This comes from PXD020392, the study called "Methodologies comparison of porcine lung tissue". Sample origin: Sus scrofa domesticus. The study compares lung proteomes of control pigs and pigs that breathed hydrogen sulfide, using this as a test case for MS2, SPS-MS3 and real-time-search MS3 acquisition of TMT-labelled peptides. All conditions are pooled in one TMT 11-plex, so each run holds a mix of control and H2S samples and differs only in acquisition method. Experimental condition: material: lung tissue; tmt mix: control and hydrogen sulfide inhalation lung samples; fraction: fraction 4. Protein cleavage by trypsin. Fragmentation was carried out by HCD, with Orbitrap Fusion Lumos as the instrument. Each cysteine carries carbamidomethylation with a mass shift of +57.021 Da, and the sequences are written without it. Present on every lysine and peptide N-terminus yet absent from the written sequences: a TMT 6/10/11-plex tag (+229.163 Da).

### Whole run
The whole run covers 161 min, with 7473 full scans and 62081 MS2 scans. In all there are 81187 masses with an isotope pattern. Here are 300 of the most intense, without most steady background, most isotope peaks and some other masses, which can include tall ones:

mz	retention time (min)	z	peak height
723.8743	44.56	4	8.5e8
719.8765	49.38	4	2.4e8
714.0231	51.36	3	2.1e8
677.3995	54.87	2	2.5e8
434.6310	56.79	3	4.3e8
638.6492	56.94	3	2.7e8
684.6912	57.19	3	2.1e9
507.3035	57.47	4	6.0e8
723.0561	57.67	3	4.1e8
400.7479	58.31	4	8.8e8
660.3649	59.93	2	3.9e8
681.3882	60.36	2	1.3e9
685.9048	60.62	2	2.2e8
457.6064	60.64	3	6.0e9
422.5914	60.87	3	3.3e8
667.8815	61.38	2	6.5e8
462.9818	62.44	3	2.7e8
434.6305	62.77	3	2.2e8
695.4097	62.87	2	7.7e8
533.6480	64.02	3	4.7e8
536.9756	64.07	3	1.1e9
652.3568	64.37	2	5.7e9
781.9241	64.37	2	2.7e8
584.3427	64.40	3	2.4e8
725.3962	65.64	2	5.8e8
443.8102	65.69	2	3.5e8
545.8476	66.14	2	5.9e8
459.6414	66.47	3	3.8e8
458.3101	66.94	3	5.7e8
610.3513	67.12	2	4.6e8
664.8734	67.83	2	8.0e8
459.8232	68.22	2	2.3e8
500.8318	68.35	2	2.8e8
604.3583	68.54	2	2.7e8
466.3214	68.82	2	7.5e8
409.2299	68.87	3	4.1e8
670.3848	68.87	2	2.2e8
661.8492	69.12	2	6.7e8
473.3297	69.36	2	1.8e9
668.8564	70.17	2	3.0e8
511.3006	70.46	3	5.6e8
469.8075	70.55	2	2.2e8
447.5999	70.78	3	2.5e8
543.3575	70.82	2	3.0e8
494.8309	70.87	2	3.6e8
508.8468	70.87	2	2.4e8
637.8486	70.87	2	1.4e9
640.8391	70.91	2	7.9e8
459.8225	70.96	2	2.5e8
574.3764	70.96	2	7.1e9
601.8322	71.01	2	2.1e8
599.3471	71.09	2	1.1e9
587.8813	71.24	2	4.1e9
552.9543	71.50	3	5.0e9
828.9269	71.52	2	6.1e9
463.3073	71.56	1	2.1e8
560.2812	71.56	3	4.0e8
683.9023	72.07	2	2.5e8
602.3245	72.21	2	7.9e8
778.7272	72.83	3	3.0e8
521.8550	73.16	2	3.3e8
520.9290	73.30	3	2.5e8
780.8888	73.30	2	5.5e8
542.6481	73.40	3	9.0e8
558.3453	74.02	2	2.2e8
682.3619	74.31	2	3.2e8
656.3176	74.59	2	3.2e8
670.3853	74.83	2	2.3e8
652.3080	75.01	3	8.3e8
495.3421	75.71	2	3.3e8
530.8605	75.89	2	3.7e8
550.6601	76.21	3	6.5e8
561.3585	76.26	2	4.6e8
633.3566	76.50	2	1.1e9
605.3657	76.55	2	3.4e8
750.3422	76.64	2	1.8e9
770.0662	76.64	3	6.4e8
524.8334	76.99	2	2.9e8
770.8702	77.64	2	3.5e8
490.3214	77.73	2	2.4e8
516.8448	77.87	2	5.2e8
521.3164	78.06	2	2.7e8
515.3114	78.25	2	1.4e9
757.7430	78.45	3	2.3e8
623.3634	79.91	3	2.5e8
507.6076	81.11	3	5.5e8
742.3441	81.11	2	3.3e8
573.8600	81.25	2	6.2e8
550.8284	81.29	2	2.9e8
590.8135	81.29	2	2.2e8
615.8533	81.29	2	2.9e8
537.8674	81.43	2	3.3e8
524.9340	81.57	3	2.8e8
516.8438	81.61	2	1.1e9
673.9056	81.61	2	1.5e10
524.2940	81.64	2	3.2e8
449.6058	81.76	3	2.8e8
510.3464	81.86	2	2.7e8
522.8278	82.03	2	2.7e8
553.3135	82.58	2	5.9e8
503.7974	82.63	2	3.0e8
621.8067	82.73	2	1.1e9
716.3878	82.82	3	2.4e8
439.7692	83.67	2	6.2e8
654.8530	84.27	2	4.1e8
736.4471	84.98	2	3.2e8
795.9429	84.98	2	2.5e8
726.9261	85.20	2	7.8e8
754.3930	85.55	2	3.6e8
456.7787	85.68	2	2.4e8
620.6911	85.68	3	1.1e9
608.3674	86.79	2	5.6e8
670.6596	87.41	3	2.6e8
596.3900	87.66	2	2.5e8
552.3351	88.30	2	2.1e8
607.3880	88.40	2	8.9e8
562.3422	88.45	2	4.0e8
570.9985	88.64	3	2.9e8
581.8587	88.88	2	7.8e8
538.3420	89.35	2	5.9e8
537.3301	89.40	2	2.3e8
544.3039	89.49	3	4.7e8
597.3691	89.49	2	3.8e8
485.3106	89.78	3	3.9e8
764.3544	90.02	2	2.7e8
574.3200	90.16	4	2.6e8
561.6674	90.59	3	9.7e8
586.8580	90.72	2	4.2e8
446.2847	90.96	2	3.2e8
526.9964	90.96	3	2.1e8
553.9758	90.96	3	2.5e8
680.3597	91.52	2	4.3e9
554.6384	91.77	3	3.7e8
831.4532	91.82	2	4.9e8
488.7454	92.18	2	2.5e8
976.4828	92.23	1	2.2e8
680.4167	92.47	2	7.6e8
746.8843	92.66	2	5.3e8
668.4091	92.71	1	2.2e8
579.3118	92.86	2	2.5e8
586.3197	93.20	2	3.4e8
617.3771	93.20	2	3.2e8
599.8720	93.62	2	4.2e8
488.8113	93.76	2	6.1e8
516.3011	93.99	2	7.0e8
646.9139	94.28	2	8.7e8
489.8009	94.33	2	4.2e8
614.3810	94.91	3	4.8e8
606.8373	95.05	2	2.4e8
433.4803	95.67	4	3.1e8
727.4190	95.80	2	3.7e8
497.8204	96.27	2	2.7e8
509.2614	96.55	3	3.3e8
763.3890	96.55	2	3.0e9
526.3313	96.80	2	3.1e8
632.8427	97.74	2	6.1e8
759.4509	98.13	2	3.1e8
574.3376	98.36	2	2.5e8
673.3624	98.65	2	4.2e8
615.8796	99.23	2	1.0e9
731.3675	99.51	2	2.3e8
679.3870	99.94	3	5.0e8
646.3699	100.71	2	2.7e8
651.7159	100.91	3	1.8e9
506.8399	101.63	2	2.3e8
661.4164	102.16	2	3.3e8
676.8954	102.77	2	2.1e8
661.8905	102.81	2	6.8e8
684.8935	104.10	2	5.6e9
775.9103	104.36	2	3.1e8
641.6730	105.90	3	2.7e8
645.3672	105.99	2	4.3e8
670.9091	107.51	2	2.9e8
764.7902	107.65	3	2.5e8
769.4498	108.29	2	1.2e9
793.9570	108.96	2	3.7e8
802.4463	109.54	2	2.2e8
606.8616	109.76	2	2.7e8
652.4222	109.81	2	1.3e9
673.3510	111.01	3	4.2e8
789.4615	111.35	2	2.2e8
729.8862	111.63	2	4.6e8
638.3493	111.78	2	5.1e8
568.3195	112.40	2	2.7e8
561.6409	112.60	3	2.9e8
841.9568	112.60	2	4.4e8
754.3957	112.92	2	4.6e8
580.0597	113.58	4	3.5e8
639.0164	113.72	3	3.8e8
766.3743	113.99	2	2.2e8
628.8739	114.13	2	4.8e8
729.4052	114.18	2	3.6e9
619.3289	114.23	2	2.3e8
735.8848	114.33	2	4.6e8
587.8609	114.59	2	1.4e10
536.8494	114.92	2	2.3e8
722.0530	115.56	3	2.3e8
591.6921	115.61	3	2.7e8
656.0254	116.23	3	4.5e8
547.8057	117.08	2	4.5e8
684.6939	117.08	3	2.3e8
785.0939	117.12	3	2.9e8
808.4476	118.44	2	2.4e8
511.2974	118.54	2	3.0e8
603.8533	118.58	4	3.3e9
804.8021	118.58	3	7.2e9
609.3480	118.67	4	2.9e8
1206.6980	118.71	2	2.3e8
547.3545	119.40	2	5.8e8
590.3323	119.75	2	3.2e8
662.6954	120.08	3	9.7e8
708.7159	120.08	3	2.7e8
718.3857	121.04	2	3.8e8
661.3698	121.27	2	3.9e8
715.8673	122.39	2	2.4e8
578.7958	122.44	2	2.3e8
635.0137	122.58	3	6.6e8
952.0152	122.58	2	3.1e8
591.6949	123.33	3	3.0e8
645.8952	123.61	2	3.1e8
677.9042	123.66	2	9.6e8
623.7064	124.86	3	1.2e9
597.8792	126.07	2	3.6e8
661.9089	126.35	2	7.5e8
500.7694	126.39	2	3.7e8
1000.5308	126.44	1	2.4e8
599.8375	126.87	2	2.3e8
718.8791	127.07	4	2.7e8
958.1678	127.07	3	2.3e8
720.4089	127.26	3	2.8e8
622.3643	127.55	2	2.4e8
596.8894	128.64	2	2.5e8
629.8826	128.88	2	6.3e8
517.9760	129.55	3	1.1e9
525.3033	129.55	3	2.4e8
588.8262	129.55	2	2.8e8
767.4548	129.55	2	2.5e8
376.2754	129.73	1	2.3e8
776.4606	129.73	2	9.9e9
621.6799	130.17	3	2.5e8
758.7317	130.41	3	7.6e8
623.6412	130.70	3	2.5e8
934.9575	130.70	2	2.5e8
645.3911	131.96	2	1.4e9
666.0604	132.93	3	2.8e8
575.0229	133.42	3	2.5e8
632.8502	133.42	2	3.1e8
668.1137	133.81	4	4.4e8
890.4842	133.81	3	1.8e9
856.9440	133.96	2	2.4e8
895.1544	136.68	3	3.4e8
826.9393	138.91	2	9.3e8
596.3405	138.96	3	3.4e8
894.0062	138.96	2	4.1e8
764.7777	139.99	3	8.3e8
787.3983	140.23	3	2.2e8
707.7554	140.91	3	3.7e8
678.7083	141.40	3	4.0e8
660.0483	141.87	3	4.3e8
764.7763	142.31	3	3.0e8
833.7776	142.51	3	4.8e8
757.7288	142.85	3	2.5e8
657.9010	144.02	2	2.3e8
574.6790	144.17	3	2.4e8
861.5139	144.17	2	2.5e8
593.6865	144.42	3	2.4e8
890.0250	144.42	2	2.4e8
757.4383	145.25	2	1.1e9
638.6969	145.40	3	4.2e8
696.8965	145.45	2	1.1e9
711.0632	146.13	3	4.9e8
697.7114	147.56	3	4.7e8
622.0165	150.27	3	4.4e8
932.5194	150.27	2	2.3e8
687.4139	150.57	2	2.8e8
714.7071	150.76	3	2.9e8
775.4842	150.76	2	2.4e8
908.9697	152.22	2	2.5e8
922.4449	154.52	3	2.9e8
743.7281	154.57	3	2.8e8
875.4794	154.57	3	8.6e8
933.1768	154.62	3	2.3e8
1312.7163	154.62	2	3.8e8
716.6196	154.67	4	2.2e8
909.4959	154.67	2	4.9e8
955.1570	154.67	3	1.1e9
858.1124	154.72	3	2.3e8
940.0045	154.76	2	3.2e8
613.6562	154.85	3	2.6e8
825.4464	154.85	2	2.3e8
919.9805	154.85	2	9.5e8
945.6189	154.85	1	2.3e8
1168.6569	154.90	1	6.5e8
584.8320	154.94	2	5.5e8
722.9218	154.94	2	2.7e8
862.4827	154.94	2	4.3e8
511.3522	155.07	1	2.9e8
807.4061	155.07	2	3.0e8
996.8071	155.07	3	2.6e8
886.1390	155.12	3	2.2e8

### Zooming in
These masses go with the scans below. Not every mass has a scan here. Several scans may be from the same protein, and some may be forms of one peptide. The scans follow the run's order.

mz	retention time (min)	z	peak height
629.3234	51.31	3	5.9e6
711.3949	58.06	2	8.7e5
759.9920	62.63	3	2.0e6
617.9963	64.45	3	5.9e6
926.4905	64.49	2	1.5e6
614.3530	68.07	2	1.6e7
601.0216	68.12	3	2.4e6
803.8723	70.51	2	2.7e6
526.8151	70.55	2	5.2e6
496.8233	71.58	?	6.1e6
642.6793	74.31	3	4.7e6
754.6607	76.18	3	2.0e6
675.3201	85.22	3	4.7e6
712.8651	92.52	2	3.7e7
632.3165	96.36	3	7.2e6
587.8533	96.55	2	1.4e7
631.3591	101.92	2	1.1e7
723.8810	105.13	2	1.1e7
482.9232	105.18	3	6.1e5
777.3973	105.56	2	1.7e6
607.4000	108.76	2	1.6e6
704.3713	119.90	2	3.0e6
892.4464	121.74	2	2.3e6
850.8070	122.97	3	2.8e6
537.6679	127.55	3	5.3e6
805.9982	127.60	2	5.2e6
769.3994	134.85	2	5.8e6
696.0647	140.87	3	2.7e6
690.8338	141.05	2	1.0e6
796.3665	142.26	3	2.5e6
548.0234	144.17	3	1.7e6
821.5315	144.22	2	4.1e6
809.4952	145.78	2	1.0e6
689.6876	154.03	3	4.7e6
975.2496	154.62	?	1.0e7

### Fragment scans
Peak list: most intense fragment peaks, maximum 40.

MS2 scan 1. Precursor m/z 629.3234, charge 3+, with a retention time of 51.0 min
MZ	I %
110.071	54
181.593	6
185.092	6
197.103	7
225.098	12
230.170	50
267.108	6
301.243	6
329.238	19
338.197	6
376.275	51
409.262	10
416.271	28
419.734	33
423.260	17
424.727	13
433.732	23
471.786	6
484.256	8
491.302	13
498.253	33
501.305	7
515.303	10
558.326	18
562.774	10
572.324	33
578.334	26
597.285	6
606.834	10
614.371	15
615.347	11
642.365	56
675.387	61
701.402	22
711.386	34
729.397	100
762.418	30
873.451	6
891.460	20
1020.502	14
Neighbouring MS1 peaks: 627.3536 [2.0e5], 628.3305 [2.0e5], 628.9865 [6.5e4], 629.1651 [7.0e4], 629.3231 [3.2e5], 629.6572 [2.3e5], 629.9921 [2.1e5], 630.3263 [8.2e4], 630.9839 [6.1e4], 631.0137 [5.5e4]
Leading candidate: VSPESHEESPSDK, 99%
Peaks accounted for:
m/z 110.071: immonium H
m/z 185.092: SP internal
m/z 197.103: SH-CO internal
m/z 225.098: SH internal
m/z 230.170: whole tag
m/z 267.108: HE internal
m/z 301.243: a1+
m/z 329.238: b1+
m/z 338.197: y4++
m/z 376.275: y1+
m/z 416.271: b2+
m/z 424.727: b6-H2O++
m/z 433.732: b6++
m/z 491.302: y2+
m/z 498.253: b7++
m/z 562.774: b8++
m/z 578.334: y3+
m/z 597.285: b9-H2O++
m/z 614.371: a4+
m/z 642.365: b4+
m/z 675.387: y4+
m/z 701.402: a5+
m/z 711.386: b5-H2O+
m/z 729.397: b5+
m/z 762.418: y5+
m/z 873.451: y6-H2O+
m/z 891.460: y6+
m/z 1020.502: y7+

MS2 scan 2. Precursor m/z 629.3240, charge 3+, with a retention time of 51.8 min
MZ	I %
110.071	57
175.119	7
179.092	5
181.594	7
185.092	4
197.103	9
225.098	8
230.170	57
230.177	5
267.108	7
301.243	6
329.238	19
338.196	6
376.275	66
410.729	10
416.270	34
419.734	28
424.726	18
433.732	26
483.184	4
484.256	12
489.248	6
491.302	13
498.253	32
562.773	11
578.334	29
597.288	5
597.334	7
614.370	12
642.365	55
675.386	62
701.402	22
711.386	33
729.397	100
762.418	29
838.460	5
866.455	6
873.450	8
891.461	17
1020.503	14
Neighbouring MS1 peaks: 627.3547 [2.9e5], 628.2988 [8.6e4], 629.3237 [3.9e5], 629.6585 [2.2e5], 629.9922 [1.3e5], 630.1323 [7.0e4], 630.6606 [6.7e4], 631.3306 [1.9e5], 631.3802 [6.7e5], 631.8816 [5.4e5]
Same precursor as scan 1. Shared peaks include that scan's y1+, y2+, y3+, y4+, y4++, y5+, y6+ and y7+.
Leading candidate: VSPESHEESPSDK, 99%
Peaks accounted for:
m/z 110.071: immonium H
m/z 185.092: SP internal
m/z 197.103: SH-CO internal
m/z 225.098: SH internal
m/z 230.170: whole tag
m/z 267.108: HE internal
m/z 301.243: a1+
m/z 329.238: b1+
m/z 338.196: y4++
m/z 376.275: y1+
m/z 416.270: b2+
m/z 424.726: b6-H2O++
m/z 433.732: b6++
m/z 483.184: ESHE internal
m/z 489.248: b7-H2O++
m/z 491.302: y2+
m/z 498.253: b7++
m/z 562.773: b8++
m/z 578.334: y3+
m/z 597.288: b9-H2O++
m/z 614.370: a4+
m/z 642.365: b4+
m/z 675.386: y4+
m/z 701.402: a5+
m/z 711.386: b5-H2O+
m/z 729.397: b5+
m/z 762.418: y5+
m/z 838.460: a6+
m/z 866.455: b6+
m/z 873.450: y6-H2O+
m/z 891.461: y6+
m/z 1020.503: y7+

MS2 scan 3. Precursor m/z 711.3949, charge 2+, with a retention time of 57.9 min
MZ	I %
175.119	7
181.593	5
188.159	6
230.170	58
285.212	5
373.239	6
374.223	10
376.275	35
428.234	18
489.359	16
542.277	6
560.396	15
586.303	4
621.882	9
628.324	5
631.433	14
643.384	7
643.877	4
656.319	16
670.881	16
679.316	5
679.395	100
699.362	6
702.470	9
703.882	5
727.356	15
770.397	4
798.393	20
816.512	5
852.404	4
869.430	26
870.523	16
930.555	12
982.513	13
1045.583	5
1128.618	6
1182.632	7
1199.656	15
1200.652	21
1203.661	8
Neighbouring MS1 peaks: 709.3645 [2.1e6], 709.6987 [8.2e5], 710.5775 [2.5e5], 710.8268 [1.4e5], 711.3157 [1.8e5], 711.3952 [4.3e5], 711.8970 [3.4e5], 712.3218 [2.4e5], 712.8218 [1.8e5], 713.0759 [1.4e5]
Leading candidate: M[Oxidation]DNNAAAIK, 99%
Peaks accounted for:
m/z 230.170: whole tag
m/z 376.275: y1+
m/z 428.234: b2-CH4SO+
m/z 489.359: y2+
m/z 542.277: b3-CH4SO+
m/z 560.396: y3+
m/z 631.433: y4+
m/z 656.319: b4-CH4SO+
m/z 679.395: p-CH4SO++
m/z 702.470: y5+
m/z 727.356: b5-CH4SO+
m/z 798.393: b6-CH4SO+
m/z 816.512: y6+
m/z 869.430: b7-CH4SO+
m/z 930.555: y7+
m/z 982.513: b8-CH4SO+
m/z 1045.583: y8+

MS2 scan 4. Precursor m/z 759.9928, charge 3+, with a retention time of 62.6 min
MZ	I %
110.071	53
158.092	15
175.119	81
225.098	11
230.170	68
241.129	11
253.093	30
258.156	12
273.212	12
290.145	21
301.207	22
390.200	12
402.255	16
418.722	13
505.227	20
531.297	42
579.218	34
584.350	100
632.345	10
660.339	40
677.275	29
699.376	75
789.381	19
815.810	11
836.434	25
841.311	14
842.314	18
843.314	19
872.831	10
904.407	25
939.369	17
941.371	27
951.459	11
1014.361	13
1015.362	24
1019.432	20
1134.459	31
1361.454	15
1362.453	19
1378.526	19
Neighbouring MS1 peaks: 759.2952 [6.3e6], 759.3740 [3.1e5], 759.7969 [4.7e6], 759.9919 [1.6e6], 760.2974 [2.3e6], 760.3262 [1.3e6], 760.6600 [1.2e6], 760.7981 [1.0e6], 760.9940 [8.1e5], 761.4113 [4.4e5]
Leading candidate: ATEEEDDDEDHDGGLVM[Oxidation]R, 99%
Peaks accounted for:
m/z 110.071: immonium H
m/z 158.092: y1-NH3+
m/z 175.119: y1+
m/z 230.170: whole tag
m/z 258.156: y2-CH4SO+
m/z 273.212: a1+
m/z 301.207: b1+
m/z 402.255: b2+
m/z 531.297: b3+
m/z 584.350: y6-CH4SO+
m/z 632.345: a4+
m/z 660.339: b4+
m/z 699.376: y7-CH4SO+
m/z 789.381: b5+
m/z 815.810: b12++
m/z 836.434: y8-CH4SO+
m/z 872.831: b14++
m/z 904.407: b6+
m/z 951.459: y9-CH4SO+
m/z 1019.432: b7+
m/z 1134.459: b8+
m/z 1378.526: b10+
Probable co-eluting peptide: CDGDFDCEDR, 2+, precursor 759.30. Ions: y2+ 290.145, b2+ 505.227, y4+ 579.218, b4+ 677.275, y6+ 841.311, b6+ 939.369

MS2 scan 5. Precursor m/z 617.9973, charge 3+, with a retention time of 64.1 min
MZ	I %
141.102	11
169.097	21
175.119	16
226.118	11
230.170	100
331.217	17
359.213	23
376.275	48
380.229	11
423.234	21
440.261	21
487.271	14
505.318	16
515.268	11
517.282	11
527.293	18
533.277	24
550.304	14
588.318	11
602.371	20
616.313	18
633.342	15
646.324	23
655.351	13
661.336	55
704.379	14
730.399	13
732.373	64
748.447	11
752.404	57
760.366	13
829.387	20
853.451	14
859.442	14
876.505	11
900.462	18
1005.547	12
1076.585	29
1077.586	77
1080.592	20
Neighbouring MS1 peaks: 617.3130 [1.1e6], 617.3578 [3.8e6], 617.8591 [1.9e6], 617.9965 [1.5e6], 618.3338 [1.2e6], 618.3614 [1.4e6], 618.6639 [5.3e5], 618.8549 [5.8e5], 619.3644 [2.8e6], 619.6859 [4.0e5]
Leading candidate: DSTQAPAVTPQSPPAR, 99%
Peaks accounted for:
m/z 175.119: y1+
m/z 230.170: whole tag
m/z 423.234: y4-NH3+
m/z 440.261: y4+
m/z 515.268: b3-H2O+
m/z 527.293: y5+
m/z 533.277: b3+
m/z 633.342: a4+
m/z 655.351: y6+
m/z 661.336: b4+
m/z 704.379: a5+
m/z 732.373: b5+
m/z 752.404: y7+
m/z 853.451: y8+
m/z 900.462: b7+
m/z 1005.547: y10-H2O+

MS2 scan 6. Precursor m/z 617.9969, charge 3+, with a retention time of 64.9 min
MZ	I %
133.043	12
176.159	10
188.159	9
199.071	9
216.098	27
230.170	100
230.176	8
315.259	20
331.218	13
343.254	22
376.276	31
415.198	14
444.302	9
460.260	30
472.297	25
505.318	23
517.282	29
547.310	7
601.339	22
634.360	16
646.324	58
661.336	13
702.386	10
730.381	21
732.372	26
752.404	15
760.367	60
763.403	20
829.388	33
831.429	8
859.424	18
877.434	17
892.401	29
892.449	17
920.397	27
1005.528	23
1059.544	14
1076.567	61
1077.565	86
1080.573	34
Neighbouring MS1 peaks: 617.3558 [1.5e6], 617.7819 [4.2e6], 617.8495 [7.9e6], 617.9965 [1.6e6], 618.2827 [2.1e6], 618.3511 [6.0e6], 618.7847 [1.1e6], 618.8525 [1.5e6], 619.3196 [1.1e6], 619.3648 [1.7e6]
Same precursor as scan 5. Shared peaks include scan 5's b4+, b5+ and y7+.
Leading candidate: DSTQAPAVTPQSPPAR, 60%; else something unlisted, 40%
Peaks accounted for:
m/z 230.170: whole tag
m/z 661.336: b4+
m/z 732.372: b5+
m/z 752.404: y7+
m/z 1005.528: y10-H2O+

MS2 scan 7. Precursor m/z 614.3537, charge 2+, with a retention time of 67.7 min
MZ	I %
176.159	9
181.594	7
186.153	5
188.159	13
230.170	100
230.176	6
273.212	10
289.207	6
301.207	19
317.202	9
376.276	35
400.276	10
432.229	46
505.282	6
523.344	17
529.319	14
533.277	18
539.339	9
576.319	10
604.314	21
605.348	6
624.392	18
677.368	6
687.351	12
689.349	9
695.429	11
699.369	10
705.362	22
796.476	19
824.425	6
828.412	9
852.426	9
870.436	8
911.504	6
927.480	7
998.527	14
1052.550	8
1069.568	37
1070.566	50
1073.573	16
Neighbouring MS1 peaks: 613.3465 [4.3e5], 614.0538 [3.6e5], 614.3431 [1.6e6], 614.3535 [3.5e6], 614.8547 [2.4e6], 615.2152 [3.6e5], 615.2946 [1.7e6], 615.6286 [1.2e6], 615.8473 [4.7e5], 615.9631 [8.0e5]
Leading candidate: SDTATFK, 99%
Peaks accounted for:
m/z 230.170: whole tag
m/z 289.207: a1+
m/z 317.202: b1+
m/z 376.276: y1+
m/z 432.229: b2+
m/z 505.282: a3+
m/z 523.344: y2+
m/z 533.277: b3+
m/z 576.319: a4+
m/z 604.314: b4+
m/z 605.348: p-H2O++
m/z 624.392: y3+
m/z 677.368: a5+
m/z 687.351: b5-H2O+
m/z 695.429: y4+
m/z 705.362: b5+
m/z 796.476: y5+
m/z 852.426: b6+
m/z 911.504: y6+

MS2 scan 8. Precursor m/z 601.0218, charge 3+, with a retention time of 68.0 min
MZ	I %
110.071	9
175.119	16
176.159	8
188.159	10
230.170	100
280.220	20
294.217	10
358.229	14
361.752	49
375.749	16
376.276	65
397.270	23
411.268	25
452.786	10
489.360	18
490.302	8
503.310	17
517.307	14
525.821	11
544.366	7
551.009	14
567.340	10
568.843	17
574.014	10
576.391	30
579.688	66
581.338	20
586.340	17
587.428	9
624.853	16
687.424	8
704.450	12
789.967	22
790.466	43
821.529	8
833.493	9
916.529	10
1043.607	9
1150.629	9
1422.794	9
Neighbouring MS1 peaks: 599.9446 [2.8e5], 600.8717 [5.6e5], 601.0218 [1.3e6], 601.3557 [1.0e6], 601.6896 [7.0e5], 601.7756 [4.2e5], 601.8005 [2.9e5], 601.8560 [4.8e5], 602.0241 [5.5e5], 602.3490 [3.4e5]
Leading candidate: KYAM[Oxidation]EQSIK, 99%
Peaks accounted for:
m/z 230.170: whole tag
m/z 294.217: b1++
m/z 375.749: b2++
m/z 376.276: y1+
m/z 411.268: b3++
m/z 489.360: y2+
m/z 576.391: y3+
m/z 579.688: p-CH4SO+++
m/z 587.428: b1+
m/z 687.424: y4-NH3+
m/z 704.450: y4+
m/z 821.529: b3+
m/z 833.493: y5+
m/z 916.529: y6-CH4SO+
m/z 1150.629: y8-CH4SO+

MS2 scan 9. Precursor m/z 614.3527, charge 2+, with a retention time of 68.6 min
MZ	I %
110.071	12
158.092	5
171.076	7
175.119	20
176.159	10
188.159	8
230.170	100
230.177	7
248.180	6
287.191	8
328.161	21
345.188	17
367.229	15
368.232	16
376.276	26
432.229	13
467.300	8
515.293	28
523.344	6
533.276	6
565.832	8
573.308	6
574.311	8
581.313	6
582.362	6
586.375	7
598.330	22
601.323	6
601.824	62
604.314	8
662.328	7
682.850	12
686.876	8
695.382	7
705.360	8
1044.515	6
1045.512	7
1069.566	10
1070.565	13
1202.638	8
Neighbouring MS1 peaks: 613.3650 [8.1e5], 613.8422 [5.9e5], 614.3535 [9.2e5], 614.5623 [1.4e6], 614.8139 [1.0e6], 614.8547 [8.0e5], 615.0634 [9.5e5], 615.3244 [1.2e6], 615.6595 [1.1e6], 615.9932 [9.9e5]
Same precursor as scan 7. The peaks in common include that scan's b2+, b3+, b4+, b5+, y1+ and y2+.
Leading candidate: SDTATFK, 90%
Peaks accounted for:
m/z 230.170: whole tag
m/z 376.276: y1+
m/z 432.229: b2+
m/z 523.344: y2+
m/z 533.276: b3+
m/z 604.314: b4+
m/z 705.360: b5+

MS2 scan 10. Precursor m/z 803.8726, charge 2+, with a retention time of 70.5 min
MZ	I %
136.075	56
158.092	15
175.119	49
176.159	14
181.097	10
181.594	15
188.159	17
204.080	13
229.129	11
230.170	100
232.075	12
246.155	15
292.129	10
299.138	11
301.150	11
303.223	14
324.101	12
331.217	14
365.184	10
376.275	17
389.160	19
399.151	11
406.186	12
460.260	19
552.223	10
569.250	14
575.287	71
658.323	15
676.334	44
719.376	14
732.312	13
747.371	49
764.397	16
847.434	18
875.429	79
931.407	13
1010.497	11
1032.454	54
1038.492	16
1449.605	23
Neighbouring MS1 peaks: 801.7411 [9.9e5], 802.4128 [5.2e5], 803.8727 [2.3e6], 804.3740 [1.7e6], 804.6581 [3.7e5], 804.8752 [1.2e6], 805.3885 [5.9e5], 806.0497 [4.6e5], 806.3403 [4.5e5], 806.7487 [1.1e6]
Leading candidate: unidentified

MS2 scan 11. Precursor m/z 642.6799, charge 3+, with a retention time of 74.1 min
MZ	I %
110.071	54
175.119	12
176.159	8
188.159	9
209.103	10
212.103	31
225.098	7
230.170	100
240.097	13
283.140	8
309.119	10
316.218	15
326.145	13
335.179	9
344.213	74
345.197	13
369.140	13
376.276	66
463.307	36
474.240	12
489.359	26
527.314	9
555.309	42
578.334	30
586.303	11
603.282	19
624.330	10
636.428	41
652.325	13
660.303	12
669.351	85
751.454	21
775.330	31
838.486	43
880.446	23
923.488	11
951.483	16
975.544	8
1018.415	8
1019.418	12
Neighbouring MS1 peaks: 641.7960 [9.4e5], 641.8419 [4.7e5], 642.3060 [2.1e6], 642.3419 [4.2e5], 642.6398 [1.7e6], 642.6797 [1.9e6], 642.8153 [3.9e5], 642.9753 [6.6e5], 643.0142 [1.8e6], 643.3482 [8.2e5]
Leading candidate: NPNNPNAHSDFLK, 99%
Peaks accounted for:
m/z 110.071: immonium H
m/z 209.103: AH internal
m/z 212.103: PN internal
m/z 225.098: HS internal
m/z 230.170: whole tag
m/z 283.140: PNA internal
m/z 316.218: a1+
m/z 326.145: PNN internal
m/z 344.213: b1+
m/z 376.276: y1+
m/z 489.359: y2+
m/z 527.314: a3+
m/z 555.309: b3+
m/z 636.428: y3+
m/z 652.325: b4-NH3+
m/z 669.351: b4+
m/z 751.454: y4+
m/z 838.486: y5+
m/z 880.446: b6+
m/z 923.488: a7+
m/z 951.483: b7+
m/z 975.544: y6+

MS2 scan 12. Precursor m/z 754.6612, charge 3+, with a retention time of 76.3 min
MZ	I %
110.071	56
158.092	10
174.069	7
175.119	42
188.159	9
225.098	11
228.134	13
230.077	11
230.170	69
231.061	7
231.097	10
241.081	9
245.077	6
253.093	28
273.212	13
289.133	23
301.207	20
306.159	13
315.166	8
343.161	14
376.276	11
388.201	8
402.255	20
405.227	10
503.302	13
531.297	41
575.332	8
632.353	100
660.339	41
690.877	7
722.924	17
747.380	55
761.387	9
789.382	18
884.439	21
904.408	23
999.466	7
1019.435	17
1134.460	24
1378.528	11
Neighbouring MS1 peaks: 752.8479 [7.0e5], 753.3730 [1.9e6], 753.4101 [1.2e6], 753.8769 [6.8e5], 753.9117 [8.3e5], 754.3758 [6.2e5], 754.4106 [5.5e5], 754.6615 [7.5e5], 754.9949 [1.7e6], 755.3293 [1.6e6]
Compared with scan 4, this peptide measures about 15.99 Da lighter. Shared peaks include that scan's b3+, b4+, b5+, b6+, b7+, b8+, b10+ and y1+.
Leading candidate: ATEEEDDDEDHDGGLVMR, 99%
Peaks accounted for:
m/z 110.071: immonium H
m/z 158.092: y1-NH3+
m/z 175.119: y1+
m/z 225.098: DH-CO internal
m/z 228.134: GGL internal
m/z 230.077: DGG internal
m/z 230.170: whole tag
m/z 231.061: DD internal
m/z 231.097: TE internal
m/z 245.077: ED internal
m/z 253.093: DH internal
m/z 273.212: a1+
m/z 289.133: y2-NH3+
m/z 301.207: b1+
m/z 306.159: y2+
m/z 343.161: DGGL internal
m/z 388.201: y3-NH3+
m/z 402.255: b2+
m/z 405.227: y3+
m/z 503.302: a3+
m/z 531.297: b3+
m/z 575.332: y5+
m/z 632.353: y6+
m/z 660.339: b4+
m/z 747.380: y7+
m/z 761.387: a5+
m/z 789.382: b5+
m/z 884.439: y8+
m/z 904.408: b6+
m/z 999.466: y9+
m/z 1019.435: b7+
m/z 1134.460: b8+
m/z 1378.528: b10+

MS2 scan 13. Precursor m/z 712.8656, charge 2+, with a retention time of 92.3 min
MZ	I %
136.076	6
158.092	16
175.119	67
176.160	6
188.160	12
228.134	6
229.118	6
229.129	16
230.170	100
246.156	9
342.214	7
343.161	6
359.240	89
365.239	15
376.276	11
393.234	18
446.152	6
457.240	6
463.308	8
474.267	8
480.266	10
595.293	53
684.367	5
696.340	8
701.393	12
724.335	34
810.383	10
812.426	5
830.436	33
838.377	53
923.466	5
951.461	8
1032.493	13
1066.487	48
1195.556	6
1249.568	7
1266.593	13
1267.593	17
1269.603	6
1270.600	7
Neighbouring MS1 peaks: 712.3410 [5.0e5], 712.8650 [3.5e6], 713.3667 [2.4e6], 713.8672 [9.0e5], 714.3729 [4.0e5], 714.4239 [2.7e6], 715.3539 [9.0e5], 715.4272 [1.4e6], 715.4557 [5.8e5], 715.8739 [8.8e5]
Leading candidate: YSDENLDLAR, 99%
Peaks accounted for:
m/z 136.076: immonium Y
m/z 158.092: y1-NH3+
m/z 175.119: y1+
m/z 228.134: NL internal
m/z 229.118: LD internal
m/z 229.129: y2-NH3+
m/z 230.170: whole tag
m/z 246.156: y2+
m/z 342.214: y3-NH3+
m/z 343.161: NLD internal
m/z 359.240: y3+
m/z 365.239: a1+
m/z 393.234: b1+
m/z 446.152: SDEN internal
m/z 457.240: y4-NH3+
m/z 474.267: y4+
m/z 480.266: b2+
m/z 595.293: b3+
m/z 684.367: y6-NH3+
m/z 696.340: a4+
m/z 701.393: y6+
m/z 724.335: b4+
m/z 810.383: a5+
m/z 812.426: y7-H2O+
m/z 830.436: y7+
m/z 838.377: b5+
m/z 923.466: a6+
m/z 951.461: b6+
m/z 1032.493: y9+
m/z 1066.487: b7+

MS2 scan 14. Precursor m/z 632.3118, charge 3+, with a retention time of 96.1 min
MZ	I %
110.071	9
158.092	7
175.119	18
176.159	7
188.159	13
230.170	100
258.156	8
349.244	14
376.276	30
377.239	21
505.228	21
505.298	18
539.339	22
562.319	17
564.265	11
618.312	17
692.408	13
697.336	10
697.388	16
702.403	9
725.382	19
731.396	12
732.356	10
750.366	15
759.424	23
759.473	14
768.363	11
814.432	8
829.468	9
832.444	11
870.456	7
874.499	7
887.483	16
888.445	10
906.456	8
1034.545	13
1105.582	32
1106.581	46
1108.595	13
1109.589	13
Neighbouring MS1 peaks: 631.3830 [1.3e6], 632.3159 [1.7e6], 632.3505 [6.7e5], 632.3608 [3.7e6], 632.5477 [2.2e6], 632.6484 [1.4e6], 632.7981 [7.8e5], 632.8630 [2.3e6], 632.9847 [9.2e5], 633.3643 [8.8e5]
Leading candidate: SSCVSLLSPSPGGDM[Oxidation]R, 60%; else something unlisted, 40%
Peaks accounted for:
m/z 158.092: y1-NH3+
m/z 175.119: y1+
m/z 230.170: whole tag
m/z 258.156: y2-CH4SO+
m/z 564.265: b3+
m/z 732.356: b5-H2O+
m/z 750.366: b5+
m/z 768.363: y8-CH4SO+
Probable co-eluting peptide: CDIITISGR, 2+, precursor 632.35. Ions: b2+ 505.228, b3+ 618.312, b4+ 731.396, y7+ 759.473, b5+ 832.444, y8+ 874.499

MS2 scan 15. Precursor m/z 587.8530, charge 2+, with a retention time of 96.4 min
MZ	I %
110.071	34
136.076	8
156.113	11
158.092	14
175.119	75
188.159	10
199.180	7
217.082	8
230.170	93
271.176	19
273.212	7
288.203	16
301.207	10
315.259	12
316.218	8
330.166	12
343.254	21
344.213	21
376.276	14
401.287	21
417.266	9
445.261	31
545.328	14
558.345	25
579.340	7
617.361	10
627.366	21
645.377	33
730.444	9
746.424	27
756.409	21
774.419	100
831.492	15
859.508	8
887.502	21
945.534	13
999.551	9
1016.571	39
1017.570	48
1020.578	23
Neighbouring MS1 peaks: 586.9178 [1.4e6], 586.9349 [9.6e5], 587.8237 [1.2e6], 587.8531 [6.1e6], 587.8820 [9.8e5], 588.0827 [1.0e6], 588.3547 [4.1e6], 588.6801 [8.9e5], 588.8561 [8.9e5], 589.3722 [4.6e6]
Leading candidate: NTISEIIR, 99%
Peaks accounted for:
m/z 158.092: y1-NH3+
m/z 175.119: y1+
m/z 217.082: SE internal
m/z 230.170: whole tag
m/z 271.176: y2-NH3+
m/z 288.203: y2+
m/z 316.218: a1+
m/z 330.166: ISE internal
m/z 344.213: b1+
m/z 401.287: y3+
m/z 417.266: a2+
m/z 445.261: b2+
m/z 558.345: b3+
m/z 579.340: p-NH3++
m/z 617.361: y5+
m/z 627.366: b4-H2O+
m/z 645.377: b4+
m/z 730.444: y6+
m/z 746.424: a5+
m/z 756.409: b5-H2O+
m/z 774.419: b5+
m/z 831.492: y7+
m/z 859.508: a6+
m/z 887.502: b6+

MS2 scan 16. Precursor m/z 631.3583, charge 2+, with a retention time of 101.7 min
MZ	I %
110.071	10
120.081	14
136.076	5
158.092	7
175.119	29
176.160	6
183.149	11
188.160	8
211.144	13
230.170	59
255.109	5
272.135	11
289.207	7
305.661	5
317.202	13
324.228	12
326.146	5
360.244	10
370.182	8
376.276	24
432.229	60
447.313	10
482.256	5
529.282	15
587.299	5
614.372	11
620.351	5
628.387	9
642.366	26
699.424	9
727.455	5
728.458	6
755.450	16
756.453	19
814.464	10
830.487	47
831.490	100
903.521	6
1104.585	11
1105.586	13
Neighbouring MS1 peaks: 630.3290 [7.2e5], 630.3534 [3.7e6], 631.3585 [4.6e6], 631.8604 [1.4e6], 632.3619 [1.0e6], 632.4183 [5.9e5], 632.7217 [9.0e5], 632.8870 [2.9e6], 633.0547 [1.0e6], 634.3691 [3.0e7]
Leading candidate: SDPILFANR, 99%
Peaks accounted for:
m/z 120.081: immonium F
m/z 158.092: y1-NH3+
m/z 175.119: y1+
m/z 230.170: whole tag
m/z 272.135: y2-NH3+
m/z 289.207: a1+
m/z 317.202: b1+
m/z 324.228: PIL internal
m/z 432.229: b2+
m/z 529.282: b3+
m/z 614.372: a4+
m/z 620.351: y5+
m/z 642.366: b4+
m/z 727.455: a5+
m/z 755.450: b5+
m/z 830.487: y7+

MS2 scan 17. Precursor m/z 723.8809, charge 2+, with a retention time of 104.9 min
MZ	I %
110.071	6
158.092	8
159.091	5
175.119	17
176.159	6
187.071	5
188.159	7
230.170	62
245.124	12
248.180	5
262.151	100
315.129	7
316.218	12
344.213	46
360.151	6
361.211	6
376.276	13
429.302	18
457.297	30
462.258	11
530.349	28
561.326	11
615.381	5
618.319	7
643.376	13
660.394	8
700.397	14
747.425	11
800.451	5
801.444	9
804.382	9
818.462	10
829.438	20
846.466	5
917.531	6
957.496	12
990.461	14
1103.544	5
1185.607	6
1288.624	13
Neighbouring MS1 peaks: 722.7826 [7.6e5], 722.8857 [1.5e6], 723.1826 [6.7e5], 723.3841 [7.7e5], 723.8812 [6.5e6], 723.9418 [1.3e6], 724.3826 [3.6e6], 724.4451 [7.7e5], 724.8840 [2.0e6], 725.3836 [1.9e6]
Leading candidate: NIWGEQIDSR, 99%
Peaks accounted for:
m/z 158.092: y1-NH3+
m/z 159.091: immonium W
m/z 175.119: y1+
m/z 187.071: GE internal
m/z 230.170: whole tag
m/z 245.124: y2-NH3+
m/z 262.151: y2+
m/z 315.129: GEQ internal
m/z 316.218: a1+
m/z 344.213: b1+
m/z 360.151: y3-NH3+
m/z 429.302: a2+
m/z 457.297: b2+
m/z 615.381: a3+
m/z 618.319: y5+
m/z 643.376: b3+
m/z 700.397: b4+
m/z 801.444: a5+
m/z 804.382: y7+
m/z 829.438: b5+
m/z 957.496: b6+
m/z 990.461: y8+
m/z 1103.544: y9+
m/z 1185.607: b8+
Probable co-eluting peptide: MTVVSAVPGK, 2+, precursor 723.94. Ions: y1+ 376.276, b2+ 462.258, y3+ 530.349, b3+ 561.326, b4+ 660.394, b5+ 747.425, b6+ 818.462, b7+ 917.531

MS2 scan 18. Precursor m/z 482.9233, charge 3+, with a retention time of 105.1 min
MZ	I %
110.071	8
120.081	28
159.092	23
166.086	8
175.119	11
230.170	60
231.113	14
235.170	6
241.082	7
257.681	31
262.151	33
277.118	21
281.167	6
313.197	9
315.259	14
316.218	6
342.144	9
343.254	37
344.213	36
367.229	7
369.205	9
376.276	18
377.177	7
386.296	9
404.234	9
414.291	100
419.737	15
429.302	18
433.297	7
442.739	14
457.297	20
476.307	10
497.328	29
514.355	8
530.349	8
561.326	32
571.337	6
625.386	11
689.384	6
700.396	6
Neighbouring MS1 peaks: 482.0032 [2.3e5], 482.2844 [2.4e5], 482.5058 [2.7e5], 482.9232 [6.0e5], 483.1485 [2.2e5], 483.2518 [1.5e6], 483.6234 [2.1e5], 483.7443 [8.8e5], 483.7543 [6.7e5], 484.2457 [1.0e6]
Same neutral mass as scan 17, at another charge and at about the same time. The peaks in common include scan 17's b1+, b2+, b4+, y1+ and y2+.
Leading candidate: NIWGEQIDSR, 99%
Peaks accounted for:
m/z 159.092: immonium W
m/z 175.119: y1+
m/z 230.170: whole tag
m/z 262.151: y2+
m/z 316.218: a1+
m/z 344.213: b1+
m/z 377.177: y3+
m/z 429.302: a2+
m/z 457.297: b2+
m/z 700.396: b4+

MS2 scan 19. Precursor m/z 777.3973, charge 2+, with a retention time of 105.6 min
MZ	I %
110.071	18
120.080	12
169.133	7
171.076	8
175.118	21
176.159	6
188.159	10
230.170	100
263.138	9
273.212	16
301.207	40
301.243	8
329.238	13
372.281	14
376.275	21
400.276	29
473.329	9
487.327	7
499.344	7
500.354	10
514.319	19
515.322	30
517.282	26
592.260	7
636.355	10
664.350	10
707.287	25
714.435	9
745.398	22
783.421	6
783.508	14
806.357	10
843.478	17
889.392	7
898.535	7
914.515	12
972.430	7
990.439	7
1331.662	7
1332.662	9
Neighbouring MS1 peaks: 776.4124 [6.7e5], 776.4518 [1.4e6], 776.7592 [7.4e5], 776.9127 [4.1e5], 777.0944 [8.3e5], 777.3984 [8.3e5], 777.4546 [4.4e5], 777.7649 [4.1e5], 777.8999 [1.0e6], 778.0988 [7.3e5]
Leading candidate: CSDDVM[Oxidation]TLVLR, 99%
Peaks accounted for:
m/z 175.118: y1+
m/z 230.170: whole tag
m/z 301.207: y5++
m/z 500.354: y4+
m/z 592.260: b3+
m/z 707.287: b4+
m/z 745.398: p-CH4SO++
m/z 783.508: y7-CH4SO+
m/z 806.357: b5+
m/z 889.392: b6-CH4SO+
m/z 898.535: y8-CH4SO+
m/z 990.439: b7-CH4SO+

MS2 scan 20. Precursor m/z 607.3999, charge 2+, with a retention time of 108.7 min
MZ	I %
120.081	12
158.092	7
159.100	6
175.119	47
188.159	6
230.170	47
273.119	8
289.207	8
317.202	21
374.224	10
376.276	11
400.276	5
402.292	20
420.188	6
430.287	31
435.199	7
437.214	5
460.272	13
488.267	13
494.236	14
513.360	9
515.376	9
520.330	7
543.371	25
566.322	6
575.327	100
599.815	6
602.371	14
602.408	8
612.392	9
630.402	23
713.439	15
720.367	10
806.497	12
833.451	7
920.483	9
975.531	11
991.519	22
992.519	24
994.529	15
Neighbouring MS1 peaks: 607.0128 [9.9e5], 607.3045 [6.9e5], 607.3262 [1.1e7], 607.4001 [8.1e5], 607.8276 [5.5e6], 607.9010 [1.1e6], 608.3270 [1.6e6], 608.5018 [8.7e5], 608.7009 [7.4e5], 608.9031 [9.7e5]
Leading candidate: LGLVPEK, 40%; else LGIVPEK, 40%; else something unlisted, 20%
Peaks accounted for (best match):
m/z 230.170: whole tag
m/z 376.276: y1+
m/z 400.276: b2+
m/z 513.360: b3+
m/z 602.371: y3+

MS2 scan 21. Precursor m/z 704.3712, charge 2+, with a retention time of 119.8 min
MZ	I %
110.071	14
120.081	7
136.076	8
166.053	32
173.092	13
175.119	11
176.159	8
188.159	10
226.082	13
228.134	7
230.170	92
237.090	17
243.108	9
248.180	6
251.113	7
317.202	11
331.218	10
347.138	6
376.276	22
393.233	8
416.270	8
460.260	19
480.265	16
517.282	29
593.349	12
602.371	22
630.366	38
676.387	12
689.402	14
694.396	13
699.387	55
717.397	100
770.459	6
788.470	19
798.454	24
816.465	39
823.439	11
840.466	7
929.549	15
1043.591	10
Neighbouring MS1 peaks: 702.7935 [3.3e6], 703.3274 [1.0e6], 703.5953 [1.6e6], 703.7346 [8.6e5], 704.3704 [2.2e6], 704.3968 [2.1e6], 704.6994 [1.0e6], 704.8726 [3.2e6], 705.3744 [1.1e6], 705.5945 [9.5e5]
Leading candidate: TEGLSVLNQAM[Oxidation], 99%
Peaks accounted for:
m/z 166.053: y1+
m/z 173.092: y2-CH4SO+
m/z 228.134: LN internal
m/z 230.170: whole tag
m/z 237.090: y2+
m/z 243.108: NQ internal
m/z 331.218: b1+
m/z 347.138: y3-H2O+
m/z 460.260: b2+
m/z 517.282: b3+
m/z 602.371: a4+
m/z 630.366: b4+
m/z 689.402: a5+
m/z 699.387: b5-H2O+
m/z 717.397: b5+
m/z 788.470: a6+
m/z 798.454: b6-H2O+
m/z 816.465: b6+
m/z 929.549: b7+
m/z 1043.591: b8+

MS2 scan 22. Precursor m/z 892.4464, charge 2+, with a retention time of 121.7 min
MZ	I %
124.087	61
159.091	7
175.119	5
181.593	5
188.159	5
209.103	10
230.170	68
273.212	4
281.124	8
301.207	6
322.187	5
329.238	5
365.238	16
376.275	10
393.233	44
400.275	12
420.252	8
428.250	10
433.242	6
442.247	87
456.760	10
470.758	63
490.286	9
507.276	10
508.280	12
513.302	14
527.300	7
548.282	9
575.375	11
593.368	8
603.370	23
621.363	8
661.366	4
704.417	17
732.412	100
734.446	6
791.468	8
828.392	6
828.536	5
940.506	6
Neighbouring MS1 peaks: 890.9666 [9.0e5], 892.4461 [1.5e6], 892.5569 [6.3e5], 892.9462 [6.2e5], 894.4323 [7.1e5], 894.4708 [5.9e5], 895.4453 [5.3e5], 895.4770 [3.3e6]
Leading candidate: no confident match

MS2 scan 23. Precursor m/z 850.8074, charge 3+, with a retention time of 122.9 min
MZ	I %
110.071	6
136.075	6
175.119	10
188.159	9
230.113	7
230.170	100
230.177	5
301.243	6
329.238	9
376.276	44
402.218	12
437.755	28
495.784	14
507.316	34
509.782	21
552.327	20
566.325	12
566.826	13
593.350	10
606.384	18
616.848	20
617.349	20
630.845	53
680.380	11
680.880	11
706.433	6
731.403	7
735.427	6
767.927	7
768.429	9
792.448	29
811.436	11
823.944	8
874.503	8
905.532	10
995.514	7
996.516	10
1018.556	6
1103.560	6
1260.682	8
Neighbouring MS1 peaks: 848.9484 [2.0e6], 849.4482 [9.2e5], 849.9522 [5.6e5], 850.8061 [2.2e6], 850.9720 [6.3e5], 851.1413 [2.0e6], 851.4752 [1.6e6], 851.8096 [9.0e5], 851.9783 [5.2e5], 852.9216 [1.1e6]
Leading candidate: GDKDGSLEVTGQLGEVMK, 99%
Peaks accounted for:
m/z 230.170: whole tag
m/z 376.276: y1+
m/z 402.218: b2+
m/z 437.755: b4++
m/z 507.316: y2+
m/z 509.782: b6++
m/z 566.325: b7++
m/z 566.826: b7++ isotope
m/z 606.384: y3+
m/z 617.349: KDGS internal
m/z 630.845: b8++
m/z 680.380: b9++
m/z 680.880: b9++ isotope
m/z 735.427: y4+
m/z 792.448: y5+
m/z 874.503: b4+
m/z 905.532: y6+
m/z 1018.556: b6+
m/z 1260.682: b8+

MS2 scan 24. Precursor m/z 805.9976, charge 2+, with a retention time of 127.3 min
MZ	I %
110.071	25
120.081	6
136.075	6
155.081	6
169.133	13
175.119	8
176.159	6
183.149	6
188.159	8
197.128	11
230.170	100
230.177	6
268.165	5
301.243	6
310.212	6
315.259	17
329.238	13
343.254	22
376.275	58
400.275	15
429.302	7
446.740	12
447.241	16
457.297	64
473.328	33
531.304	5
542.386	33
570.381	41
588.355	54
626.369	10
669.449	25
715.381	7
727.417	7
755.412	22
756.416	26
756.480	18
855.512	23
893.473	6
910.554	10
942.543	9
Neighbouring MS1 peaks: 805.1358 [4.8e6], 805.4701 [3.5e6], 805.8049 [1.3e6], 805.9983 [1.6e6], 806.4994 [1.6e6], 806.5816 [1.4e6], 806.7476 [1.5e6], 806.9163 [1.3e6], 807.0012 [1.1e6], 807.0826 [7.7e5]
Leading candidate: LNIVSPGLPDK, 99%
Peaks accounted for:
m/z 155.081: PG internal
m/z 230.170: whole tag
m/z 268.165: PGL internal
m/z 315.259: a1+
m/z 343.254: b1+
m/z 376.275: y1+
m/z 429.302: a2+
m/z 457.297: b2+
m/z 542.386: a3+
m/z 570.381: b3+
m/z 588.355: y3+
m/z 669.449: b4+
m/z 756.480: b5+
m/z 855.512: y6+
m/z 910.554: b7+
m/z 942.543: y7+

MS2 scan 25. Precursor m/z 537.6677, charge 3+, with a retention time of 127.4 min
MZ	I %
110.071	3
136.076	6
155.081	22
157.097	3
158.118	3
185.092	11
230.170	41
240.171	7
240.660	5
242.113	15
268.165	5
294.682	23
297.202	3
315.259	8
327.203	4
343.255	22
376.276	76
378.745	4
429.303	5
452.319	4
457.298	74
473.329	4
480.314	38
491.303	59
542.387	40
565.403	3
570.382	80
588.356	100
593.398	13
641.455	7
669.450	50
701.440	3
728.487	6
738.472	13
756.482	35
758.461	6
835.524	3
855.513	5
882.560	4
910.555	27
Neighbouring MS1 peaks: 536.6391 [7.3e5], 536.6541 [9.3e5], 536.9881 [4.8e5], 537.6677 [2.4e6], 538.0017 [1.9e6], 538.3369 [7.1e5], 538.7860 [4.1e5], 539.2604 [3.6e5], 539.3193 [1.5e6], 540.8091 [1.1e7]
The same neutral mass as scan 24, at another charge and at about the same time. Shared peaks include that scan's b2+, b3+, b4+, b5+, b7+, y1+, y3+ and y6+.
Leading candidate: LNIVSPGLPDK, 99%
Peaks accounted for:
m/z 155.081: PG internal
m/z 157.097: SP-CO internal
m/z 185.092: SP internal
m/z 230.170: whole tag
m/z 242.113: SPG internal
m/z 268.165: PGL internal
m/z 294.682: y3++
m/z 315.259: a1+
m/z 327.203: NIV internal
m/z 343.255: b1+
m/z 376.276: y1+
m/z 429.303: a2+
m/z 457.298: b2+
m/z 491.303: y2+
m/z 542.387: a3+
m/z 570.382: b3+
m/z 588.356: y3+
m/z 641.455: a4+
m/z 669.450: b4+
m/z 701.440: y4+
m/z 728.487: a5+
m/z 738.472: b5-H2O+
m/z 756.482: b5+
m/z 758.461: y5+
m/z 835.524: b6-H2O+
m/z 855.513: y6+
m/z 882.560: a7+
m/z 910.555: b7+

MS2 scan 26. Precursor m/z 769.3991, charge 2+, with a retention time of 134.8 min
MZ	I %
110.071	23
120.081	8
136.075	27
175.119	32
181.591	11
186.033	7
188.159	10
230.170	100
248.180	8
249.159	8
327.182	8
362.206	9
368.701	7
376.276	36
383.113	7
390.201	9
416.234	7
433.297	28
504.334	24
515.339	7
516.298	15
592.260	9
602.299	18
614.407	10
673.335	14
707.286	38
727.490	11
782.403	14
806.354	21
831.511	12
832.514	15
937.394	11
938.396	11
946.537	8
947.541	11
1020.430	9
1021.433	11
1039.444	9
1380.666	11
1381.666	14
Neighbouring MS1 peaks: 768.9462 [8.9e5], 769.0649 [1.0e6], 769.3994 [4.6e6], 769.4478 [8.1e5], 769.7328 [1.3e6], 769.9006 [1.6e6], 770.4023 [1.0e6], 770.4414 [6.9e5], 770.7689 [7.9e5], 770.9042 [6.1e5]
Compared with scan 19, the neutral mass is about 16.00 Da lighter. Recurring here: scan 19's b3+, b4+, b5+ and y1+.
Leading candidate: CSDDVMTLVLR, 99%
Peaks accounted for:
m/z 175.119: y1+
m/z 230.170: whole tag
m/z 362.206: a1+
m/z 390.201: b1+
m/z 592.260: b3+
m/z 707.286: b4+
m/z 806.354: b5+
m/z 831.511: y7+
m/z 937.394: b6+
m/z 938.396: b6+ isotope
m/z 946.537: y8+
m/z 1020.430: b7-H2O+

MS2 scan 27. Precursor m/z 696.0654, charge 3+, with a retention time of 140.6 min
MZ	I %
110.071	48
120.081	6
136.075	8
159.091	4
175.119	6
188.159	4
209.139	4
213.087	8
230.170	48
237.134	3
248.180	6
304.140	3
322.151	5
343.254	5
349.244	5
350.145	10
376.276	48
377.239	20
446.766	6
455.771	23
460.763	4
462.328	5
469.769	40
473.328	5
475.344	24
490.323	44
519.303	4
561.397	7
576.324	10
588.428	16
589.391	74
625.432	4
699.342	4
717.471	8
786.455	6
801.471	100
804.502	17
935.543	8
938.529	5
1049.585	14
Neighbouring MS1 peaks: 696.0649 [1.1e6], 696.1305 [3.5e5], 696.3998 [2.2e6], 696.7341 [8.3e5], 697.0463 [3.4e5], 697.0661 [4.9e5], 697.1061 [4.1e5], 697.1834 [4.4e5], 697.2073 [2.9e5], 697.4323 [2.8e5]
Leading candidate: FLVPDHVNMSELVK, 99%
Peaks accounted for:
m/z 110.071: immonium H
m/z 120.081: immonium F
m/z 209.139: HV-CO internal
m/z 213.087: PD internal
m/z 230.170: whole tag
m/z 237.134: HV internal
m/z 349.244: a1+
m/z 350.145: PDH internal
m/z 376.276: y1+
m/z 377.239: b1+
m/z 460.763: b6-H2O++
m/z 462.328: a2+
m/z 469.769: b6++
m/z 475.344: y2+
m/z 490.323: b2+
m/z 519.303: b7++
m/z 561.397: a3+
m/z 576.324: b8++
m/z 588.428: y3+
m/z 589.391: b3+
m/z 717.471: y4+
m/z 801.471: b5+
m/z 804.502: y5+
m/z 935.543: y6+
m/z 938.529: b6+
m/z 1049.585: y7+

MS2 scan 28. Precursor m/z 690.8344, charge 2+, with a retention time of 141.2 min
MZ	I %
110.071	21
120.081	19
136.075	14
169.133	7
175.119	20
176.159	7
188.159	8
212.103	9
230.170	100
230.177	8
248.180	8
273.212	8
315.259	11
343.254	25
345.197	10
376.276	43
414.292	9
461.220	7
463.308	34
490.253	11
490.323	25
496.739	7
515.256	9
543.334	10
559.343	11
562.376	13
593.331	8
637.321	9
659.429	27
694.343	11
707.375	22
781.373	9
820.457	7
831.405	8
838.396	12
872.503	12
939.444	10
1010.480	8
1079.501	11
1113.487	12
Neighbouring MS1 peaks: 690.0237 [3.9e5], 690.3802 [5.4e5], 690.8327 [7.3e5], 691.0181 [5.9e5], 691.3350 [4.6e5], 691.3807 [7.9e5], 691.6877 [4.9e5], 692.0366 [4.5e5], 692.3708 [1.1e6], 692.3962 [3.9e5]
Leading candidate: none found

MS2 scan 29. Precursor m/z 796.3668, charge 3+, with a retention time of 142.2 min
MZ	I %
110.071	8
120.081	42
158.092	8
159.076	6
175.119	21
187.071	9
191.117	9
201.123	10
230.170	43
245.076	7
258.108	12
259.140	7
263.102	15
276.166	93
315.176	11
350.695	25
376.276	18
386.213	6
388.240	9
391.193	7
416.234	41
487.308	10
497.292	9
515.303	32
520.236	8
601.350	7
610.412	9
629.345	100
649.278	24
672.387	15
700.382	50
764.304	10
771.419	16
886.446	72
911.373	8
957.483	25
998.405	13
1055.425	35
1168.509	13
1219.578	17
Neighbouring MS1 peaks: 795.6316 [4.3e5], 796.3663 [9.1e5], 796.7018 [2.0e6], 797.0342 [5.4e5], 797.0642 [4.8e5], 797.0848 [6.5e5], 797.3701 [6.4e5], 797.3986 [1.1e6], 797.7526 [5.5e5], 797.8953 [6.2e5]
Leading candidate: GEVNAADAFDIGSFDEEDTR, 99%
Peaks accounted for:
m/z 120.081: immonium F
m/z 158.092: y1-NH3+
m/z 159.076: AD-CO internal
m/z 175.119: y1+
m/z 187.071: AD internal
m/z 230.170: whole tag
m/z 245.076: DE internal
m/z 258.108: AAD internal
m/z 259.140: y2-NH3+
m/z 263.102: FD internal
m/z 276.166: y2+
m/z 388.240: a2+
m/z 391.193: y3+
m/z 416.234: b2+
m/z 487.308: a3+
m/z 497.292: b3-H2O+
m/z 515.303: b3+
m/z 520.236: y4+
m/z 601.350: a4+
m/z 629.345: b4+
m/z 649.278: y5+
m/z 672.387: a5+
m/z 700.382: b5+
m/z 764.304: y6+
m/z 771.419: b6+
m/z 886.446: b7+
m/z 911.373: y7+
m/z 957.483: b8+
m/z 998.405: y8+
m/z 1055.425: y9+
m/z 1168.509: y10+
m/z 1219.578: b10+

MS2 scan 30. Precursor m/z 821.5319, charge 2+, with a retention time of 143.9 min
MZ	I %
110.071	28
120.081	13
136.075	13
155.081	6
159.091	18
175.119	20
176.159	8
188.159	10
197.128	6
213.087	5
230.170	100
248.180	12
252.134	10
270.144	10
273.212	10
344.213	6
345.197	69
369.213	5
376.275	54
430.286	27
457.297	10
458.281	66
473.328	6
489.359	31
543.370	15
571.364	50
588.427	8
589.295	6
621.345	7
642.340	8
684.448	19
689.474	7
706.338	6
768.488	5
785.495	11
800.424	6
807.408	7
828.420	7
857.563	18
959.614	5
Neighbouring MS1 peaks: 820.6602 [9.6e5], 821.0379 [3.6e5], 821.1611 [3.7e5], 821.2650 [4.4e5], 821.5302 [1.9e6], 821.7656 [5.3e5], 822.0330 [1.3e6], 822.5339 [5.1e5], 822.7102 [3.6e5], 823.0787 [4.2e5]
Leading candidate: DLIITPATVLK, 99%
Peaks accounted for:
m/z 230.170: whole tag
m/z 252.134: TPA-H2O internal
m/z 270.144: TPA internal
m/z 345.197: b1+
m/z 369.213: PATV internal
m/z 376.275: y1+
m/z 430.286: a2+
m/z 458.281: b2+
m/z 489.359: y2+
m/z 543.370: a3+
m/z 571.364: b3+
m/z 588.427: y3+
m/z 684.448: b4+
m/z 689.474: y4+
m/z 785.495: b5+
m/z 857.563: y6+

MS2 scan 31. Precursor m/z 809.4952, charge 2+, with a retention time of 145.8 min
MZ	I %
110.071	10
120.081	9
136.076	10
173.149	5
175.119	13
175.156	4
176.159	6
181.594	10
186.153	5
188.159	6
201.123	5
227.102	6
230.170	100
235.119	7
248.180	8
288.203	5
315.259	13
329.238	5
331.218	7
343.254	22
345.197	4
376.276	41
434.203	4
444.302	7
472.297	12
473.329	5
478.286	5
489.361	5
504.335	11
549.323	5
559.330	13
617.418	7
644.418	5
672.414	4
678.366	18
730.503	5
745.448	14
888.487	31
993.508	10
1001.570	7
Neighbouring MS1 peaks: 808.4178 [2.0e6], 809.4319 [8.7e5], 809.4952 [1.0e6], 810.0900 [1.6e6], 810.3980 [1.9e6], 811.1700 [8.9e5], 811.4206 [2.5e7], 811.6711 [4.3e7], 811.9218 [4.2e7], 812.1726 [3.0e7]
Leading candidate: IESLTDIIQK, 99%
Peaks accounted for:
m/z 230.170: whole tag
m/z 315.259: a1+
m/z 343.254: b1+
m/z 376.276: y1+
m/z 444.302: a2+
m/z 472.297: b2+
m/z 504.335: y2+
m/z 559.330: b3+
m/z 617.418: y3+
m/z 644.418: a4+
m/z 672.414: b4+
m/z 730.503: y4+
m/z 888.487: b6+
m/z 1001.570: b7+

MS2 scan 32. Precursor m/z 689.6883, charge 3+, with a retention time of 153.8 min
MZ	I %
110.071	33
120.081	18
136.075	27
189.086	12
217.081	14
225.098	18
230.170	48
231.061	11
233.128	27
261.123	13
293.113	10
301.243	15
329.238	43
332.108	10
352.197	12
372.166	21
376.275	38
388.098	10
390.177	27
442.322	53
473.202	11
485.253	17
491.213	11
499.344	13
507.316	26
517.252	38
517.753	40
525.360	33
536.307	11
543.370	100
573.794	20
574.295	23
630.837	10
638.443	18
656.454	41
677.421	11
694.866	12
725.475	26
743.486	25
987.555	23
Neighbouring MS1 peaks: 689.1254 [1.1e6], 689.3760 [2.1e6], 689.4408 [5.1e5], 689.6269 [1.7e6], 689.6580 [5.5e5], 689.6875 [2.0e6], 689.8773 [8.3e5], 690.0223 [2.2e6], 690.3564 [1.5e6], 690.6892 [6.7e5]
Leading candidate: unidentified

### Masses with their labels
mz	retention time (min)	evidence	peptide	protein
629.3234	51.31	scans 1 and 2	VSPESHEESPSDK	Lysophosphatidylcholine acyltransferase 2 (A0A4X1UBE2)
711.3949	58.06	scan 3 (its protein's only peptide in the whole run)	M[Oxidation]DNNAAAIK	UBE3A (rests on one peptide)
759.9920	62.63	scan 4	ATEEEDDDEDHDGGLVM[Oxidation]R	SLC9A1
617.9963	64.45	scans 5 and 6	DSTQAPAVTPQSPPAR	CPT2
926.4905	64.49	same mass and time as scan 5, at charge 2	DSTQAPAVTPQSPPAR	CPT2
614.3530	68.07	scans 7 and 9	SDTATFK	CPT2
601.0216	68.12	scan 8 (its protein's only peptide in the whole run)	KYAM[Oxidation]EQSIK	PUF60 (rests on one peptide)
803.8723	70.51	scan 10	unknown	-
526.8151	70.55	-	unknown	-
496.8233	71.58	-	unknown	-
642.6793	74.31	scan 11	NPNNPNAHSDFLK	DnaJ homolog subfamily C member 10 (A0A8D1WZV5)
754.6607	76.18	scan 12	ATEEEDDDEDHDGGLVMR	SLC9A1
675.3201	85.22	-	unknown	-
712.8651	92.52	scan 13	YSDENLDLAR	LONP1
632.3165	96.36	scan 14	SSCVSLLSPSPGGDM[Oxidation]R (uncertain)	ENG, if the peptide is right
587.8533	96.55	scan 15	NTISEIIR	Lysophosphatidylcholine acyltransferase 2 (A0A4X1UBE2)
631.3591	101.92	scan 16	SDPILFANR	Lysophosphatidylcholine acyltransferase 2 (A0A4X1UBE2)
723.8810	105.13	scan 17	NIWGEQIDSR	DnaJ homolog subfamily C member 10 (A0A8D1WZV5)
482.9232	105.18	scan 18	NIWGEQIDSR	DnaJ homolog subfamily C member 10 (A0A8D1WZV5)
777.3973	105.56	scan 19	CSDDVM[Oxidation]TLVLR	ENG
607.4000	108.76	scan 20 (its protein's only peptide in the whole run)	LGLVPEK (only a guess)	B3GNT2, if the peptide is right (rests on one peptide)
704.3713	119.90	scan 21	TEGLSVLNQAM[Oxidation]	EIF2S1
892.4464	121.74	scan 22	unknown	-
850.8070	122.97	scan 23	GDKDGSLEVTGQLGEVMK	LONP1
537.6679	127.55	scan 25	LNIVSPGLPDK	ENG
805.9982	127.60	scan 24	LNIVSPGLPDK	ENG
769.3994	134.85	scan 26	CSDDVMTLVLR	ENG
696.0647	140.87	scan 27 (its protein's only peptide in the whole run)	FLVPDHVNMSELVK	Microtubule associated protein 1 light chain 3 alpha (A0A4X1T3F5) (rests on one peptide)
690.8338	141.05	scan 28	unknown	-
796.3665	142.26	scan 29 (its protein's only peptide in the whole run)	GEVNAADAFDIGSFDEEDTR	GRK2 (rests on one peptide)
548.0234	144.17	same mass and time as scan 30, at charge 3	DLIITPATVLK	BCAT1
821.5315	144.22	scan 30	DLIITPATVLK	BCAT1
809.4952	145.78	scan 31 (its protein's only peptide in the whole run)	IESLTDIIQK	RTKN2 (rests on one peptide)
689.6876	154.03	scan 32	unknown	-
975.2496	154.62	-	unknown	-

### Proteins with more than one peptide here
- Scans 1, 2, 15 and 16: 3 peptides of Lysophosphatidylcholine acyltransferase 2 (A0A4X1UBE2). These scans cover residues 197-204, 297-305 and 529-541 of its 544 residues.
- Scans 5, 7 and 9: 2 peptides of Carnitine O-palmitoyltransferase 2, mitochondrial (CPT2, A0A8D0Y0J7). These scans cover residues 183-189 and 390-405 of its 658 residues. Scan 6 may belong here too.
- Scans 11, 17 and 18: 2 peptides of DnaJ homolog subfamily C member 10 (A0A8D1WZV5). These scans cover residues 67-79 and 758-767 of its 803 residues.
- Scans 13 and 23: 2 peptides of Lon protease homolog, mitochondrial (LONP1, A0A8D1J7Z7). These scans cover residues 473-482 and 795-812 of its 987 residues.
- Scans 19, 24, 25 and 26: 2 peptides of Endoglin (ENG, P37176). These scans cover residues 362-372 and 570-580 of its 653 residues. Scan 14 may belong here too.